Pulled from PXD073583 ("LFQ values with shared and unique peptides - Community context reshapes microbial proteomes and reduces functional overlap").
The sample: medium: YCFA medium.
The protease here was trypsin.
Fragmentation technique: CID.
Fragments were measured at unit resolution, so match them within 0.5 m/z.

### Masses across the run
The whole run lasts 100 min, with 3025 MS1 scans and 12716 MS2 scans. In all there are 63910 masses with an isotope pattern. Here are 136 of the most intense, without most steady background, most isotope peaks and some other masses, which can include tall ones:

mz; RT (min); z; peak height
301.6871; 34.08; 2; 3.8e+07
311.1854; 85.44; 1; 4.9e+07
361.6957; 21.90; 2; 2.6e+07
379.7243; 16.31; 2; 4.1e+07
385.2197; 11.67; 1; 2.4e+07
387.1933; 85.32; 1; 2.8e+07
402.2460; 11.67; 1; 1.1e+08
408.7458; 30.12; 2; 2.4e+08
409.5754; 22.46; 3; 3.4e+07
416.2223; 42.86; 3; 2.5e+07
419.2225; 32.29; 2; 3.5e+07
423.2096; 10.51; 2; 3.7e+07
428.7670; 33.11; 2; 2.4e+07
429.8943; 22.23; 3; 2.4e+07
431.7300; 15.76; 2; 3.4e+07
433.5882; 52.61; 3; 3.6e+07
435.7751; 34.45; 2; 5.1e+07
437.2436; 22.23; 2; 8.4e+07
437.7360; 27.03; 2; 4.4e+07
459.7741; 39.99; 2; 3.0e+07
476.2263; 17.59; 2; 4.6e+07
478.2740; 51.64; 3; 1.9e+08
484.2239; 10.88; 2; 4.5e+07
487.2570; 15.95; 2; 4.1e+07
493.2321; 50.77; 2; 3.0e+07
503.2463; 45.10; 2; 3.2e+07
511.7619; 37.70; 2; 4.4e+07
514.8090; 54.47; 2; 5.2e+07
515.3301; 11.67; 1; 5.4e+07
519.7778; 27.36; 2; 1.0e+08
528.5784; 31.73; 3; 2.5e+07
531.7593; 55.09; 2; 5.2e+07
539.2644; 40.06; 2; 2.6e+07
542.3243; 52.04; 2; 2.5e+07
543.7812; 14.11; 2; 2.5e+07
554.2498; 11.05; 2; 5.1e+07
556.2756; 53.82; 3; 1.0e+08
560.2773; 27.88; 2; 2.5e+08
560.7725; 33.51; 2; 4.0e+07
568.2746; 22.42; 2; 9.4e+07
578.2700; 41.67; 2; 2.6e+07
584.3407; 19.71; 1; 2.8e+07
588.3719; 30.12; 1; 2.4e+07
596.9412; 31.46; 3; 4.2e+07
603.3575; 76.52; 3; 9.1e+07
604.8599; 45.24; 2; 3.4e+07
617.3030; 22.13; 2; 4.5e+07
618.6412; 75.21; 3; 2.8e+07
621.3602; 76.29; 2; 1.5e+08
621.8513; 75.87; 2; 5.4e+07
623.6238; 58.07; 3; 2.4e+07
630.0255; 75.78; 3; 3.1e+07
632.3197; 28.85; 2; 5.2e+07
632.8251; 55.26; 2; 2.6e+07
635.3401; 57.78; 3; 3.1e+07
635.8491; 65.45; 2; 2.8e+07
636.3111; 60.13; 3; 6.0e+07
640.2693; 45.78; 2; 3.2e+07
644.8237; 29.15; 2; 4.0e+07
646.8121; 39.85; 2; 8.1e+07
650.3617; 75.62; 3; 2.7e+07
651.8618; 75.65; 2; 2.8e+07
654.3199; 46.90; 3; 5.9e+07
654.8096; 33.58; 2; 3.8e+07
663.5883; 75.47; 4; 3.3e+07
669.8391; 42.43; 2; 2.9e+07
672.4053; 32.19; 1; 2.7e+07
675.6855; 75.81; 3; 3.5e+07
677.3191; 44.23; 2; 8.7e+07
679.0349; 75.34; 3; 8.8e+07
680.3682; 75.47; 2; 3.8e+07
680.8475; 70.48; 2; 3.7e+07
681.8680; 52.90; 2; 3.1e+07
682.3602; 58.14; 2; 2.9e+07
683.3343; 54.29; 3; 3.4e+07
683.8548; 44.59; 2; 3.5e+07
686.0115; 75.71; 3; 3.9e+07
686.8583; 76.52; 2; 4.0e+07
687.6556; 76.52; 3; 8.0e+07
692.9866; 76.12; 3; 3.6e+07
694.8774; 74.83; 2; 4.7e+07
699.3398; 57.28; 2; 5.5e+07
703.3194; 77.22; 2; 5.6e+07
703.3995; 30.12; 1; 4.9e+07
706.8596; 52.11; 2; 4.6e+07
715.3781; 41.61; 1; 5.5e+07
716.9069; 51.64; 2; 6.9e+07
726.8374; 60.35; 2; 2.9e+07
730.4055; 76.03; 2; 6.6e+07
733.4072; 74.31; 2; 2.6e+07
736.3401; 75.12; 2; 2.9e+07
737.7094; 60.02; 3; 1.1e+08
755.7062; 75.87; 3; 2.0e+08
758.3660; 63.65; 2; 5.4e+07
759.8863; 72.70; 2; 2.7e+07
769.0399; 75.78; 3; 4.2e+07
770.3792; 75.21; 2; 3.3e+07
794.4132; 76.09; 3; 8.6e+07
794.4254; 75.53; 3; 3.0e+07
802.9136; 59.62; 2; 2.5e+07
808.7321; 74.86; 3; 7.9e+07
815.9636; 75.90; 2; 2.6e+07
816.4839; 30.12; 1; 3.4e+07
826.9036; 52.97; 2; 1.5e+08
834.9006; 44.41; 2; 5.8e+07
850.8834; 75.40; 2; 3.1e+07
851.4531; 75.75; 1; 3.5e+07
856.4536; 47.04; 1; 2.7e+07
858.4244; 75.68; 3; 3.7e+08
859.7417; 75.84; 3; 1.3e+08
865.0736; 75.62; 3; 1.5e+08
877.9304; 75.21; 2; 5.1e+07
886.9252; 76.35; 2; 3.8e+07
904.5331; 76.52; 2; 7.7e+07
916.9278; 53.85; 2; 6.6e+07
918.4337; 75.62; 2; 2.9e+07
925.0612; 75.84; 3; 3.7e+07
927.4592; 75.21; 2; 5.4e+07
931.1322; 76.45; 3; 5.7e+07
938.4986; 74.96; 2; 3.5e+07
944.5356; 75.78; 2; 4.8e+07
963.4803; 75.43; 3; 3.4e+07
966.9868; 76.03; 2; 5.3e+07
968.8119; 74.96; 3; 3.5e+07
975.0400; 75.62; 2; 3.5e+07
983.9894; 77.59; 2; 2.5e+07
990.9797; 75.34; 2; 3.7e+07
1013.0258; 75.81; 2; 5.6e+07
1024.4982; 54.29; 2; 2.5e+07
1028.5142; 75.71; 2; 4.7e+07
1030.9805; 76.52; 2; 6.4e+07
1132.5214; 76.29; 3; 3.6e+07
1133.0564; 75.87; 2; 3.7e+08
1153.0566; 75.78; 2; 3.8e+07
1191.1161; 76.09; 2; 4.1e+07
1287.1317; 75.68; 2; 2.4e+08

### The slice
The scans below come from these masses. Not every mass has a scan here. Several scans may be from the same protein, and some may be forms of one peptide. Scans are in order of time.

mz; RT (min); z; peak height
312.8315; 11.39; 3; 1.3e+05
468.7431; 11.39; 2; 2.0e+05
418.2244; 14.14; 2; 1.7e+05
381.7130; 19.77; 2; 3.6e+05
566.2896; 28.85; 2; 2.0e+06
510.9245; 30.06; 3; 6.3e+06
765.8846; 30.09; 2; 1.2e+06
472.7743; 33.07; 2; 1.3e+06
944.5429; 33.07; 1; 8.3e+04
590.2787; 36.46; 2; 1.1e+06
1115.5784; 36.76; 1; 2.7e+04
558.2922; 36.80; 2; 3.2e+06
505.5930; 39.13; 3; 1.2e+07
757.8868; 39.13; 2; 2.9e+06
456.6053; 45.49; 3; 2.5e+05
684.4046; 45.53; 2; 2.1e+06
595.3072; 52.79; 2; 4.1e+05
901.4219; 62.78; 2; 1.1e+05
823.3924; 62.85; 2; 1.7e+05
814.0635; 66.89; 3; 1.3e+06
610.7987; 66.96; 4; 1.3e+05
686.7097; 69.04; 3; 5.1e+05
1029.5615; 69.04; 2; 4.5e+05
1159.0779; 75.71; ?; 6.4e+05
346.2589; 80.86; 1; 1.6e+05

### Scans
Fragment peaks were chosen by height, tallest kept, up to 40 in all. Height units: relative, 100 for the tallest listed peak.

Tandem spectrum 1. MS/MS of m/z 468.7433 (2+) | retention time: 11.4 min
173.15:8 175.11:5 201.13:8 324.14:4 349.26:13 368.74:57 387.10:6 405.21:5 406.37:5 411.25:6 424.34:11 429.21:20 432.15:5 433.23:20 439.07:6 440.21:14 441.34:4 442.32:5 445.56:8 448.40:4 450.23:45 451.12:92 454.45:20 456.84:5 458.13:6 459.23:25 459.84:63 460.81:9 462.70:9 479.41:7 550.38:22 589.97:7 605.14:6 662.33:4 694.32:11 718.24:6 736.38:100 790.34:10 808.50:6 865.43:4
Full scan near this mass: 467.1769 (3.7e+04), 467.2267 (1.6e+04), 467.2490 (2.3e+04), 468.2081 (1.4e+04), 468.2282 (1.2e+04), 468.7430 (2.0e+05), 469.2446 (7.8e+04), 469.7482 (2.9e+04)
Fragment assignments: 479.41 (y4), 550.38 (y5 +A), 736.38 (y7 +GE), 368.74 (y7^2), 865.43 (y8 +E), 433.23 (y8^2), 201.13 (b2 +AE), 387.10 (b4 +GE), 458.13 (b5 +A), 605.14 (b6 +F), 790.34 (b8 +GK), 424.34 (y8-H2O^2), 440.21 (b5-H2O), 173.15 (a2), 459.84 (precursor-H2O^2), 441.34 (b5-H2O iso1)
Hits:
#1 AEGEAFGKK: 0.99
Source protein: short-chain-enoyl-CoA hydratase (SAMN02745229_03522, A0A1M6DGN5, Butyrivibrio fibrisolvens)

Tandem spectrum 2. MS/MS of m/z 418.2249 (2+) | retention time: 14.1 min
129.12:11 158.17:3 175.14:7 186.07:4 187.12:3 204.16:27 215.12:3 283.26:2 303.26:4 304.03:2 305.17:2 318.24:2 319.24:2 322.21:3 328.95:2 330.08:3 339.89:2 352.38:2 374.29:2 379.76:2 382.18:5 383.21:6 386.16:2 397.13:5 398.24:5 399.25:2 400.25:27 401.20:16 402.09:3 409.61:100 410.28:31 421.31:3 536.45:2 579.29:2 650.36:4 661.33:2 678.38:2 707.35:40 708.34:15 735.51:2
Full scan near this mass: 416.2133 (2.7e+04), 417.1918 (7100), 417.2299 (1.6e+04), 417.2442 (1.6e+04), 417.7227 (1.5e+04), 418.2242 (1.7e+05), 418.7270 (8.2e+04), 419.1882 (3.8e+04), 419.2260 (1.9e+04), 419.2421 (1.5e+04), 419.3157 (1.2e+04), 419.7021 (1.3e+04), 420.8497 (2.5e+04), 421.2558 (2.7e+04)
Fragment assignments: 175.14 (y1 +R), 322.21 (y2 +F), 421.31 (y3 +V), 536.45 (y4 +D), 650.36 (y5 +N), 707.35 (y6 +G), 186.07 (b2 +KG), 661.33 (b6), 397.13 (b4-H2O), 409.61 (precursor-H2O^2), 708.34 (y6 iso1)
Hits:
#1 KGNDVFR: 0.95
Source protein: short-chain-enoyl-CoA hydratase (SAMN02745229_03522, A0A1M6DGN5, Butyrivibrio fibrisolvens)

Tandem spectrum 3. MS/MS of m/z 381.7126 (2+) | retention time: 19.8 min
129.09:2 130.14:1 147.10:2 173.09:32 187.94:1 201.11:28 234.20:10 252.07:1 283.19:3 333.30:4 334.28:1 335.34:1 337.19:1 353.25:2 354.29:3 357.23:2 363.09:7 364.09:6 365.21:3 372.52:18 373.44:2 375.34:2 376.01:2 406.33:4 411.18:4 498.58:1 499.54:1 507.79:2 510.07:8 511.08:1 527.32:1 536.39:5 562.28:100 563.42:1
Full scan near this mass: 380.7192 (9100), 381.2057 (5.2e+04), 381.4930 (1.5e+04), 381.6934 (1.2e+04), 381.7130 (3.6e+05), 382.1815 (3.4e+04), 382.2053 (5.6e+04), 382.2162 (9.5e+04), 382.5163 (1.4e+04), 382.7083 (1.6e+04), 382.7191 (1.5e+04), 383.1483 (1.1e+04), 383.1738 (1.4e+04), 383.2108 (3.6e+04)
Fragment assignments: 147.10 (y1 +K), 406.33 (y4 +GMA), 562.28 (y6 +GV), 201.11 (b2 +TV), 173.09 (a2), 372.52 (precursor-H2O^2), 563.42 (y6 iso1)
Hits:
#1 TVGVGMAK: 0.35
#2 another sequence or form: 0.65
Source protein: short-chain-enoyl-CoA hydratase (SAMN02745229_03522, A0A1M6DGN5, Butyrivibrio fibrisolvens), if the peptide is right

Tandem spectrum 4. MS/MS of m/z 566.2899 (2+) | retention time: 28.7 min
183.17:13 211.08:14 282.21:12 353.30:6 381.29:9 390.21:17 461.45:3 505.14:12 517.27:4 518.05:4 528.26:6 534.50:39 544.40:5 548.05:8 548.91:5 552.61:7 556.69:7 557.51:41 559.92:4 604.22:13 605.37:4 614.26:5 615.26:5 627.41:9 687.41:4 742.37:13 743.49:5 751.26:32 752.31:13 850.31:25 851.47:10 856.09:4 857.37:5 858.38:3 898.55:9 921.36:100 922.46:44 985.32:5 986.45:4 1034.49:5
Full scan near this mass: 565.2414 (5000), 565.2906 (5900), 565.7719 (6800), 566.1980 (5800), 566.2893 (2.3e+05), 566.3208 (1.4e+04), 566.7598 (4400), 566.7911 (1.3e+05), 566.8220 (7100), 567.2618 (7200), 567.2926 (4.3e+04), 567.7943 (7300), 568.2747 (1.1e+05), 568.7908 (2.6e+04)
Fragment assignments: 390.21 (y3 +NEK), 505.14 (y4 +D), 604.22 (y5 +V), 751.26 (y6 +M(ox)), 850.31 (y7 +V), 921.36 (y8 +A), 1034.49 (y9 +I), 211.08 (b2 +PI), 282.21 (b3 +A), 381.29 (b4 +V), 528.26 (b5 +M(ox)), 627.41 (b6 +V), 742.37 (b7 +D), 985.32 (b9 +NE), 183.17 (a2), 353.30 (a4), 557.51 (precursor-H2O^2), 605.37 (y5 iso1), 743.49 (b7 iso1), 752.31 (y6 iso1), 851.47 (y7 iso1), 922.46 (y8 iso1), 986.45 (b9 iso1)
Hits:
#1 PIAVM(ox)VDNEK: 0.99
Source protein: DUF3048 domain-containing protein (SAMN02745229_01244, A0A1M5X2G3, Butyrivibrio fibrisolvens)

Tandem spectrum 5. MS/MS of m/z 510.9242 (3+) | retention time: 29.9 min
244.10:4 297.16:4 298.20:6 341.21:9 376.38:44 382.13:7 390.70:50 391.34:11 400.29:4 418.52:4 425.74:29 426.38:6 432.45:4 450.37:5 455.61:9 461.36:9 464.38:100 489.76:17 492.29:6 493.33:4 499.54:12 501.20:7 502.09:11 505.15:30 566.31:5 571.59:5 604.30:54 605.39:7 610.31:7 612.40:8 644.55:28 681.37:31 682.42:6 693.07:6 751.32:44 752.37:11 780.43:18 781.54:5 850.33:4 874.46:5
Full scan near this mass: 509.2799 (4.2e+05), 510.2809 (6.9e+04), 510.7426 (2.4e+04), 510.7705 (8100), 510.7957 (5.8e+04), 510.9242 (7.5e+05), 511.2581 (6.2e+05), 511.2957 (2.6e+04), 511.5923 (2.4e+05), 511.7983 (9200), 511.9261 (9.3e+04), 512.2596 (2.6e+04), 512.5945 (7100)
Against scan 4, this peptide measures about 399.19 Da heavier. Recurring here: scan 4's y5, y6 and y7. Moved by the same mass: scan 4's b2 to 610.31 (b5 here), b3 to 681.37 (b6 here), b4 to 780.43 (b7 here).
Fragment assignments: 604.30 (y5), 751.32 (y6 +M(ox)), 376.38 (y6^2), 850.33 (y7 +V), 425.74 (y7^2), 461.36 (y8^2 +A), 566.31 (y10^2 +PI), 644.55 (y11^2 +R), 244.10 (b2 +DQ), 400.29 (b3 +R), 610.31 (b5 +PI), 681.37 (b6 +A), 341.21 (b6^2), 780.43 (b7 +V), 390.70 (b7^2), 464.38 (b8^2 +M(ox)), 693.07 (b12^2), 605.39 (y5 iso1), 682.42 (b6 iso1), 752.37 (y6 iso1), 781.54 (b7 iso1)
Hits:
#1 DQRPIAVM(ox)VDNEK: 0.99
Source protein: DUF3048 domain-containing protein (SAMN02745229_01244, A0A1M5X2G3, Butyrivibrio fibrisolvens)

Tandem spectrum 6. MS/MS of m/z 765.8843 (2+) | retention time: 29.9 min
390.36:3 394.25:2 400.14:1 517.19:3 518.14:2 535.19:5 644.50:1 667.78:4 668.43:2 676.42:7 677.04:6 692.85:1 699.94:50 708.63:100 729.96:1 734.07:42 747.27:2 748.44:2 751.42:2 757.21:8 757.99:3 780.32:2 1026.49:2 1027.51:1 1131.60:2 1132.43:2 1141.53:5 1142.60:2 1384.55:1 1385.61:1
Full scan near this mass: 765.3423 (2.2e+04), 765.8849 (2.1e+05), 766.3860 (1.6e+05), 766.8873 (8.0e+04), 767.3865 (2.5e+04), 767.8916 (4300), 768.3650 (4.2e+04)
Relative to scan 4, this peptide measures about 399.19 Da heavier. Shared peaks include scan 4's y3. Shifted by that mass: scan 4's b6 to 1026.49 (b9 here), b7 to 1141.53 (b10 here).
Fragment assignments: 390.36 (y3 +NEK), 708.63 (y12^2), 1026.49 (b9), 1141.53 (b10 +D), 757.21 (precursor-H2O^2), 1027.51 (b9 iso1), 1142.60 (b10 iso1)
Hits:
#1 DQRPIAVM(ox)VDNEK: 0.99
Source protein: DUF3048 domain-containing protein (SAMN02745229_01244, A0A1M5X2G3, Butyrivibrio fibrisolvens)

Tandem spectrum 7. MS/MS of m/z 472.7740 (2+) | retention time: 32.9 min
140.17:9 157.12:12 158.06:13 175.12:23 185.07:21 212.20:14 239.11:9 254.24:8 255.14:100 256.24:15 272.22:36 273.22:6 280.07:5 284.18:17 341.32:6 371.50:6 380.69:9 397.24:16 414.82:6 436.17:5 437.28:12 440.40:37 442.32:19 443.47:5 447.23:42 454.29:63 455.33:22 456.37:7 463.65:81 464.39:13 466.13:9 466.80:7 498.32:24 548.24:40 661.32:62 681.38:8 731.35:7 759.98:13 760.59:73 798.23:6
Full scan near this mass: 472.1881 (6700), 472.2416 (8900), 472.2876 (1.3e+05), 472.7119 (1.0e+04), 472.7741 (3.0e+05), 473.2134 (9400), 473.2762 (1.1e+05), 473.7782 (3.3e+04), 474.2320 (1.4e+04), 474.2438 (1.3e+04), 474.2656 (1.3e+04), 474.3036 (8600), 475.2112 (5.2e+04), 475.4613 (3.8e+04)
Fragment assignments: 447.23 (y5), 548.24 (y6 +T), 661.32 (y7 +L), 760.59 (y8 +V), 380.69 (y8^2), 437.28 (y9^2 +L), 185.07 (b2 +AL), 284.18 (b3 +V), 397.24 (b4 +L), 498.32 (b5 +T), 157.12 (a2), 463.65 (precursor-H2O^2)
Hits:
#1 ALVLTGAGDK: 0.99
Source protein: short-chain-enoyl-CoA hydratase (SAMN02745229_03522, A0A1M6DGN5, Butyrivibrio fibrisolvens)

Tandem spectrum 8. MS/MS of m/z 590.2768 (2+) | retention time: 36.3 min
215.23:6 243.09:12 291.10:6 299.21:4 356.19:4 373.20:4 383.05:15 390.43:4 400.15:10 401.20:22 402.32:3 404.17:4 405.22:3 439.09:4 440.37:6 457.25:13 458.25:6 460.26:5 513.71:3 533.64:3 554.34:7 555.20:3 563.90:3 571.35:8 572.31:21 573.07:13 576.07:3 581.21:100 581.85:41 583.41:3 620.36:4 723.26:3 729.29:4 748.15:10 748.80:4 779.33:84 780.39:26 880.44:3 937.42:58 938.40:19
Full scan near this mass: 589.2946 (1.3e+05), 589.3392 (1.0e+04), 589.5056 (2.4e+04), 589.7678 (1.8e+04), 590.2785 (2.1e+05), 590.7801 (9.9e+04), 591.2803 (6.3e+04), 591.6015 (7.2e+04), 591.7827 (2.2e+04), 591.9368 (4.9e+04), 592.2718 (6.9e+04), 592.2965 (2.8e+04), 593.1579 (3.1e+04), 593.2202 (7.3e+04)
Fragment assignments: nothing assigned
Hits: no peptide assigned

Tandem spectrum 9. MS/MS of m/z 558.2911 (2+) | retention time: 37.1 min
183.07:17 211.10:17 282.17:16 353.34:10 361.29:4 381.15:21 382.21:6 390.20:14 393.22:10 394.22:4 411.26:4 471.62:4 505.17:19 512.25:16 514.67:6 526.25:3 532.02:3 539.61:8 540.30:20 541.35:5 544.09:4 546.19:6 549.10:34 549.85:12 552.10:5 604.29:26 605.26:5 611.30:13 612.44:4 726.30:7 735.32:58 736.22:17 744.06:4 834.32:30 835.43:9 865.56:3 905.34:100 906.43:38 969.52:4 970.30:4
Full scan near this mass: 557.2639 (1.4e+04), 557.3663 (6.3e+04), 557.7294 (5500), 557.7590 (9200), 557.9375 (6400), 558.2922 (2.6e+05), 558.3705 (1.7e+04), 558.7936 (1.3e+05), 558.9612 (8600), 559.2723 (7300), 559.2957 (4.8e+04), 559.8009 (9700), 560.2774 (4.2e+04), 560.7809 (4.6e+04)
Against scan 4, this peptide measures about 16.00 Da lighter. Shared peaks include that scan's b2, b3, b4, y3, y4 and y5. Shifted by that mass: that scan's b5 to 512.25, b6 to 611.30, b7 to 726.30, b9 to 969.52, y6 to 735.32.
Fragment assignments: 390.20 (y3 +NEK), 505.17 (y4 +D), 604.29 (y5 +V), 735.32 (y6 +M), 834.32 (y7 +V), 905.34 (y8 +A), 211.10 (b2 +PI), 282.17 (b3 +A), 381.15 (b4 +V), 512.25 (b5 +M), 611.30 (b6 +V), 726.30 (b7 +D), 969.52 (b9 +NE), 183.07 (a2), 353.34 (a4), 549.10 (precursor-H2O^2), 382.21 (b4 iso1), 605.26 (y5 iso1), 612.44 (b6 iso1), 736.22 (y6 iso1), 835.43 (y7 iso1), 906.43 (y8 iso1)
Hits:
#1 PIAVMVDNEK: 0.99
Source protein: DUF3048 domain-containing protein (SAMN02745229_01244, A0A1M5X2G3, Butyrivibrio fibrisolvens)

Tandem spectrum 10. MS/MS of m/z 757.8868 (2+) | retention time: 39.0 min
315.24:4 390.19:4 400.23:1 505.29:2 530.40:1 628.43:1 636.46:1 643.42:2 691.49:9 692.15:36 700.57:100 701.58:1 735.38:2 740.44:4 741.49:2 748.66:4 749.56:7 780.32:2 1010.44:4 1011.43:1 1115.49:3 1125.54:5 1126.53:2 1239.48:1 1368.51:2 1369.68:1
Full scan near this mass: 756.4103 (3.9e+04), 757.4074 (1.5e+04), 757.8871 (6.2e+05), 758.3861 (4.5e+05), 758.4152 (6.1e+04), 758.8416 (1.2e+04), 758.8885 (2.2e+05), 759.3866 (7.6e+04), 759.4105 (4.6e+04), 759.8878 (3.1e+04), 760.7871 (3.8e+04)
Compared with scan 6, this peptide measures about 16.00 Da lighter. The peaks in common include that scan's y3. Moved by the same mass, divided by the ion's charge: that scan's b9 to 1010.44, b10 to 1125.54, y12^2 to 700.57.
Fragment assignments: 390.19 (y3 +NEK), 1115.49 (y10), 700.57 (y12^2 +QR), 780.32 (b7), 1010.44 (b9 +MV), 1125.54 (b10 +D), 1239.48 (b11 +N), 1368.51 (b12 +E), 691.49 (y12-H2O^2), 748.66 (precursor-H2O^2), 1011.43 (b9 iso1), 1126.53 (b10 iso1), 1369.68 (b12 iso1)
Hits:
#1 DQRPIAVMVDNEK: 0.99
Source protein: DUF3048 domain-containing protein (SAMN02745229_01244, A0A1M5X2G3, Butyrivibrio fibrisolvens)

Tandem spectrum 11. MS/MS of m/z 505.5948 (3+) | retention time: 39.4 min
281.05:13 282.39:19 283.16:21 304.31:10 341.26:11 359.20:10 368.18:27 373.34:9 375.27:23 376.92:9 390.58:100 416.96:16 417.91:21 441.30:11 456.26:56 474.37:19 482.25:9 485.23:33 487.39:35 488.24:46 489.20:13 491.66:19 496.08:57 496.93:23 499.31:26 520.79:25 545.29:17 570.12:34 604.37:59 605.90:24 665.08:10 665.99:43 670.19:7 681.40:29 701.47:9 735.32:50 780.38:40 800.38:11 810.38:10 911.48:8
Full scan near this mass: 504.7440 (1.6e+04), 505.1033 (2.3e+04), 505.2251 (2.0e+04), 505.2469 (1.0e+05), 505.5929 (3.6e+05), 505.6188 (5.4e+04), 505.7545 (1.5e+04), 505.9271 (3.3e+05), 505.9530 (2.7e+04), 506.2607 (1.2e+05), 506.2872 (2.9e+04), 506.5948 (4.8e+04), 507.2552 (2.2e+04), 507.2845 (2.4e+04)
Relative to scan 5, this peptide measures about 15.99 Da lighter. Shared peaks include scan 5's b6, b6^2, b7, b7^2 and y5. Shifted by that mass, divided by the ion's charge: scan 5's b8^2 to 456.26, y6 to 735.32, y6^2 to 368.18, y7^2 to 417.91.
Fragment assignments: 604.37 (y5), 735.32 (y6 +M), 368.18 (y6^2), 417.91 (y7^2 +V), 681.40 (b6), 341.26 (b6^2), 780.38 (b7 +V), 390.58 (b7^2), 911.48 (b8 +M), 456.26 (b8^2)
Hits:
#1 DQRPIAVMVDNEK: 0.90
Source protein: DUF3048 domain-containing protein (SAMN02745229_01244, A0A1M5X2G3, Butyrivibrio fibrisolvens)

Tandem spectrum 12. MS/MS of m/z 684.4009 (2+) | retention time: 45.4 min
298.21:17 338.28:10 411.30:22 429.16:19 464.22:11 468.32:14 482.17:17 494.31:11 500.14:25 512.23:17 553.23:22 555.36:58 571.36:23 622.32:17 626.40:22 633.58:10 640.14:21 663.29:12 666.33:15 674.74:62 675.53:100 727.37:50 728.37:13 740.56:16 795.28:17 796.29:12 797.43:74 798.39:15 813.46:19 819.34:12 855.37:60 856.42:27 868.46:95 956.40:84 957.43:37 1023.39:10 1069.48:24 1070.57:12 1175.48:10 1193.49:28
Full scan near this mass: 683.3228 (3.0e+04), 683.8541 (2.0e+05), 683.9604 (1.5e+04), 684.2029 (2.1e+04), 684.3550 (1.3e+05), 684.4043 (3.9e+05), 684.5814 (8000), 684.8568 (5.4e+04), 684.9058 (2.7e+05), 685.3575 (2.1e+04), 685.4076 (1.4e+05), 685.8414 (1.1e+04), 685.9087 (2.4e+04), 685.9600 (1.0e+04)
Fragment assignments: 555.36 (y5), 626.40 (y6 +A), 740.56 (y7 +N), 797.43 (y8 +G), 868.46 (y9 +A), 571.36 (b6), 813.46 (b9 +GNA), 553.23 (b6-H2O), 675.53 (precursor-H2O^2), 798.39 (y8 iso1)
Hits:
#1 LATTIAGNAPIAVR: 0.90
Source protein: short-chain-enoyl-CoA hydratase (SAMN02745229_03522, A0A1M6DGN5, Butyrivibrio fibrisolvens)

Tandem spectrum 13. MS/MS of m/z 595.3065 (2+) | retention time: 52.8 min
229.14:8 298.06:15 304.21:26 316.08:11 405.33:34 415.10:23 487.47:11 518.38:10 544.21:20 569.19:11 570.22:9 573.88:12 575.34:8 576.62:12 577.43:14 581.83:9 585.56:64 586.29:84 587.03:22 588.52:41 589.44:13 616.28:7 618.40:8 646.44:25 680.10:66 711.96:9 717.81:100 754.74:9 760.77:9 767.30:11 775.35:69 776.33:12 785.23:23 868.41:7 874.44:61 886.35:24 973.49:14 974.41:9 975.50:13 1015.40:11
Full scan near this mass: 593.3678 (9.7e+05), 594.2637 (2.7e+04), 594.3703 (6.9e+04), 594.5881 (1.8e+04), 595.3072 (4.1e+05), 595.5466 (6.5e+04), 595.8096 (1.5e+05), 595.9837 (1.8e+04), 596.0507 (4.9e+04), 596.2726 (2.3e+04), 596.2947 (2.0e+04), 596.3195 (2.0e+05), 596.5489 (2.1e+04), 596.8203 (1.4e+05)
Fragment assignments: 304.21 (y2 +ER), 405.33 (y3 +T), 518.38 (y4 +L), 646.44 (y5 +Q), 775.35 (y6 +E), 874.44 (y7 +V), 973.49 (y8 +V), 487.47 (y8^2), 316.08 (b3 +DTV), 415.10 (b4 +V), 544.21 (b5 +E), 785.23 (b7 +QL), 886.35 (b8 +T), 1015.40 (b9 +E), 298.06 (b3-H2O), 767.30 (b7-H2O), 868.41 (b8-H2O), 586.29 (precursor-H2O^2), 776.33 (y6 iso1), 974.41 (y8 iso1)
Hits:
#1 DTVVEQLTER: 0.99
Source protein: Beta-glucosidase (SAMN02745229_03233, A0A1M6BW99, Butyrivibrio fibrisolvens)

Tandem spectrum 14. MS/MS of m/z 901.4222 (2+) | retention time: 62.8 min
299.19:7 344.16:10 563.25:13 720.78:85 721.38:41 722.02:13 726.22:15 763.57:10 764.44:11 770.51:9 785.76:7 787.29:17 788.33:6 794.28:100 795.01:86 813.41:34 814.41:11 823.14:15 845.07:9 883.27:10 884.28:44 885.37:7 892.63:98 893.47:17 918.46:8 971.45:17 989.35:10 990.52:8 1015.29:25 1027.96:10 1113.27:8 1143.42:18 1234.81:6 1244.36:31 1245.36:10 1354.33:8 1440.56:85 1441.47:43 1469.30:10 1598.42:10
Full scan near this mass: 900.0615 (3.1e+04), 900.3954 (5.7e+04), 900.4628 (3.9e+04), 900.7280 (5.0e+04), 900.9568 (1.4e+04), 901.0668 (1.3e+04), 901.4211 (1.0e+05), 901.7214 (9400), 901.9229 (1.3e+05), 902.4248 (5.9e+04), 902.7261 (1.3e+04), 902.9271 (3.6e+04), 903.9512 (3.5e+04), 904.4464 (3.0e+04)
Fragment assignments: 563.25 (y5), 726.22 (y6 +Y), 813.41 (y7 +S), 884.28 (y8 +A), 1015.29 (y9 +M), 1143.42 (y10 +Q), 1244.36 (y11 +T), 1440.56 (y13 +PV), 720.78 (y13^2), 794.28 (y14^2 +F), 845.07 (y15^2 +T), 787.29 (b7), 918.46 (b8 +M), 989.35 (b9 +A), 1354.33 (b12 +SYD), 1598.42 (b14 +DE), 344.16 (b3-H2O), 770.51 (b7-NH3), 971.45 (b9-H2O), 892.63 (precursor-H2O^2), 788.33 (b7 iso1), 814.41 (y7 iso1), 885.37 (y8 iso1), 990.52 (b9 iso1), 1245.36 (y11 iso1), 1441.47 (y13 iso1)
Hits:
#1 ITFPVTQMASYDDEGK: 0.99
Source protein: Beta-glucosidase (SAMN02745229_03233, A0A1M6BW99, Butyrivibrio fibrisolvens)

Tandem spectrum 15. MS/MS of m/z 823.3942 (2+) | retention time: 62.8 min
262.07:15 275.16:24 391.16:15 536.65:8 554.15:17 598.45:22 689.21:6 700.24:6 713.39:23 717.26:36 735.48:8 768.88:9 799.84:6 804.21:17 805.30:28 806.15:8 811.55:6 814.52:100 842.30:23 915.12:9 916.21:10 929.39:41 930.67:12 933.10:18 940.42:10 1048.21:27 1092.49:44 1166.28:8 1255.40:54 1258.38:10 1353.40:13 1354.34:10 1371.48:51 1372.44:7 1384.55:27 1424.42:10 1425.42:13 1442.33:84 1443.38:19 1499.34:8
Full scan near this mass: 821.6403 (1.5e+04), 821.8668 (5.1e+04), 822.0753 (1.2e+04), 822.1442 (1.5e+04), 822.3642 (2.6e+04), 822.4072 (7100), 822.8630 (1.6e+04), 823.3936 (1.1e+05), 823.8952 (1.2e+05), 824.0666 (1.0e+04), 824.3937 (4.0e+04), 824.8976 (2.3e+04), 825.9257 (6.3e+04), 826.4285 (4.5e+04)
Fragment assignments: 275.16 (y3 +AGK), 598.45 (y6 +PLL), 713.39 (y7 +D), 842.30 (y8 +E), 929.39 (y9 +S), 1092.49 (y10 +Y), 1255.40 (y11 +Y), 1384.55 (y12 +E), 262.07 (b2 +NF), 391.16 (b3 +E), 554.15 (b4 +Y), 717.26 (b5 +Y), 804.21 (b6 +S), 933.10 (b7 +E), 1048.21 (b8 +D), 1258.38 (b10 +PL), 1371.48 (b11 +L), 1442.33 (b12 +A), 1499.34 (b13 +G), 700.24 (b5-NH3), 915.12 (b7-H2O), 916.21 (b7-NH3), 1353.40 (b11-H2O), 1424.42 (b12-H2O), 1425.42 (b12-NH3), 689.21 (a5), 814.52 (precursor-H2O^2), 1354.34 (b11-H2O iso1), 1372.44 (b11 iso1), 1443.38 (b12 iso1)
Hits:
#1 NFEYYSEDPLLAGK: 0.99
Source protein: Beta-glucosidase (SAMN02745229_03233, A0A1M6BW99, Butyrivibrio fibrisolvens)

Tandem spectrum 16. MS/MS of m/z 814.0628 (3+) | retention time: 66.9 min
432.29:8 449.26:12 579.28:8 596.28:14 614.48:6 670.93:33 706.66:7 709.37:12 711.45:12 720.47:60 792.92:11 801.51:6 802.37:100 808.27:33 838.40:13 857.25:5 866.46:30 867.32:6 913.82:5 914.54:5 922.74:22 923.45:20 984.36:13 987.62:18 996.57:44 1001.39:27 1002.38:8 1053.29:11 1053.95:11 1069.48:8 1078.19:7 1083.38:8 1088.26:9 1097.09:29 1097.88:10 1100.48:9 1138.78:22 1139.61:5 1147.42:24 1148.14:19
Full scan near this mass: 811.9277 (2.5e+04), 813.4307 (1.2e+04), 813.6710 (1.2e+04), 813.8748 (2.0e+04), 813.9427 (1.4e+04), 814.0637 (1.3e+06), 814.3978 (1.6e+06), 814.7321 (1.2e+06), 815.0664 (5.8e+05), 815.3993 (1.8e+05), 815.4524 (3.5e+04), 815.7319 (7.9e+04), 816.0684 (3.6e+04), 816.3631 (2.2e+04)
Fragment assignments: 449.26 (y4), 596.28 (y5 +M(ox)), 709.37 (y6 +L), 838.40 (y7 +E), 1001.39 (y8 +Y), 1100.48 (y9 +V), 1078.19 (y19^2), 614.48 (b12^2), 670.93 (b13^2 +I), 720.47 (b14^2 +V), 802.37 (b15^2 +Y), 866.46 (b16^2 +E), 923.45 (b17^2 +L), 996.57 (b18^2 +M(ox)), 1053.95 (b19^2 +N), 1097.09 (b20^2 +S), 1147.42 (b21^2 +T), 432.29 (y4-NH3), 579.28 (y5-NH3), 984.36 (y8-NH3), 711.45 (b14-H2O^2), 792.92 (b15-H2O^2), 987.62 (b18-H2O^2), 1088.26 (b20-H2O^2), 1138.78 (b21-H2O^2), 1069.48 (y19-NH3^2 or y19-H2O^2), 808.27 (precursor-H2O^3), 1002.38 (y8 iso1)
Hits:
#1 TALPHYGTAEADIVYELM(ox)NSTK: 0.99
Source protein: DUF3048 domain-containing protein (SAMN02745229_01244, A0A1M5X2G3, Butyrivibrio fibrisolvens)

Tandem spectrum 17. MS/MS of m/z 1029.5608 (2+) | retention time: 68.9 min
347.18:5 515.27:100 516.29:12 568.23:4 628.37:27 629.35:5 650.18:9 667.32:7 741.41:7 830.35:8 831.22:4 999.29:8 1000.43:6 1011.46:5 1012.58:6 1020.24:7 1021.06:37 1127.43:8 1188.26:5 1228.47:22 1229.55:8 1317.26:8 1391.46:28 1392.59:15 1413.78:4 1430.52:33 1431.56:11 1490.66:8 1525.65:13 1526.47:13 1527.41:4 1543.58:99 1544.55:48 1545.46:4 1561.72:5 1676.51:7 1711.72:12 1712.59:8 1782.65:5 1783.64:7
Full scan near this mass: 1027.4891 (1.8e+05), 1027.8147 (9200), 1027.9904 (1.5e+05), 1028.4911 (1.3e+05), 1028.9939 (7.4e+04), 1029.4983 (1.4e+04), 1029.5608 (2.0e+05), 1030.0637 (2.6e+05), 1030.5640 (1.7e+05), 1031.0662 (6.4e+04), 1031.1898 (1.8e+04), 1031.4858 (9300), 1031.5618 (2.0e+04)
Fragment assignments: 347.18 (y3 +AEK), 515.27 (y5 +PA), 628.37 (y6 +L), 741.41 (y7 +L), 999.29 (y9 +EE), 1127.43 (y10 +Q), 1228.47 (y11 +T), 1391.46 (y12 +Y), 1490.66 (y13 +V), 1561.72 (y14 +A), 568.23 (b6), 667.32 (b7 +V), 830.35 (b8 +Y), 1188.26 (b11 +TQE), 1317.26 (b12 +E), 1430.52 (b13 +L), 1543.58 (b14 +L), 1711.72 (b16 +PA), 1782.65 (b17 +A), 650.18 (b7-NH3), 1525.65 (b14-H2O), 1526.47 (b14-NH3), 516.29 (y5 iso1), 629.35 (y6 iso1), 831.22 (b8 iso1), 1000.43 (y9 iso1), 1229.55 (y11 iso1), 1392.59 (y12 iso1), 1431.56 (b13 iso1), 1527.41 (b14-NH3 iso1), 1544.55 (b14 iso1), 1712.59 (b16 iso1), 1783.64 (b17 iso1)
Hits:
#1 IGLVNAVYTQEELLPAAEK: 0.99
Source protein: short-chain-enoyl-CoA hydratase (SAMN02745229_03522, A0A1M6DGN5, Butyrivibrio fibrisolvens)

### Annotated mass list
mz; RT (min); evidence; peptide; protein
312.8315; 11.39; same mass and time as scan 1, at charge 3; AEGEAFGKK; short-chain-enoyl-CoA hydratase (A0A1M6DGN5)
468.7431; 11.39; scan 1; AEGEAFGKK; short-chain-enoyl-CoA hydratase (A0A1M6DGN5)
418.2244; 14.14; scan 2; KGNDVFR; short-chain-enoyl-CoA hydratase (A0A1M6DGN5)
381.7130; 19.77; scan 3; TVGVGMAK (only a guess); short-chain-enoyl-CoA hydratase (A0A1M6DGN5), if the peptide is right
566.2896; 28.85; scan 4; PIAVM(ox)VDNEK; DUF3048 domain-containing protein (A0A1M5X2G3)
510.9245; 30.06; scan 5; DQRPIAVM(ox)VDNEK; DUF3048 domain-containing protein (A0A1M5X2G3)
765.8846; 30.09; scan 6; DQRPIAVM(ox)VDNEK; DUF3048 domain-containing protein (A0A1M5X2G3)
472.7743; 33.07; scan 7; ALVLTGAGDK; short-chain-enoyl-CoA hydratase (A0A1M6DGN5)
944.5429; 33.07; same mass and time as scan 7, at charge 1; ALVLTGAGDK; short-chain-enoyl-CoA hydratase (A0A1M6DGN5)
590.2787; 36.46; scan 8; no label; -
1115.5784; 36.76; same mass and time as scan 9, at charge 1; PIAVMVDNEK; DUF3048 domain-containing protein (A0A1M5X2G3)
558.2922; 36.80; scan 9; PIAVMVDNEK; DUF3048 domain-containing protein (A0A1M5X2G3)
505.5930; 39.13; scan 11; DQRPIAVMVDNEK; DUF3048 domain-containing protein (A0A1M5X2G3)
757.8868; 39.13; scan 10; DQRPIAVMVDNEK; DUF3048 domain-containing protein (A0A1M5X2G3)
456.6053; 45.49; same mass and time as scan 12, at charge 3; LATTIAGNAPIAVR; short-chain-enoyl-CoA hydratase (A0A1M6DGN5)
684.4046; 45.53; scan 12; LATTIAGNAPIAVR; short-chain-enoyl-CoA hydratase (A0A1M6DGN5)
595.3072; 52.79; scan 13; DTVVEQLTER; Beta-glucosidase (A0A1M6BW99)
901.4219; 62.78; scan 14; ITFPVTQMASYDDEGK; Beta-glucosidase (A0A1M6BW99)
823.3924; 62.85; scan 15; NFEYYSEDPLLAGK; Beta-glucosidase (A0A1M6BW99)
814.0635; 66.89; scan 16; TALPHYGTAEADIVYELM(ox)NSTK; DUF3048 domain-containing protein (A0A1M5X2G3)
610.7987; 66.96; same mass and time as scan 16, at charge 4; TALPHYGTAEADIVYELM(ox)NSTK; DUF3048 domain-containing protein (A0A1M5X2G3)
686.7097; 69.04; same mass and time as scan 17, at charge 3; IGLVNAVYTQEELLPAAEK; short-chain-enoyl-CoA hydratase (A0A1M6DGN5)
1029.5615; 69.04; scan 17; IGLVNAVYTQEELLPAAEK; short-chain-enoyl-CoA hydratase (A0A1M6DGN5)
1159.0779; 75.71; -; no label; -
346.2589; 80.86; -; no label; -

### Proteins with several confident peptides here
- Scans 1, 2, 7, 12 and 17: 5 peptides of short-chain-enoyl-CoA hydratase (SAMN02745229_03522, A0A1M6DGN5, Butyrivibrio fibrisolvens). These scans cover residues 48-57, 74-88 and 173-205 of its 264 residues. Scan 3 may belong here too.
- Scans 4, 5, 6, 9, 10, 11 and 16: 3 peptides of DUF3048 domain-containing protein (SAMN02745229_01244, A0A1M5X2G3, Butyrivibrio fibrisolvens). These scans cover residues 89-123 of its 387 residues.
- Scans 13, 14 and 15: 3 peptides of Beta-glucosidase (SAMN02745229_03233, A0A1M6BW99, Butyrivibrio fibrisolvens). These scans cover residues 421-436, 471-480 and 666-679 of its 833 residues.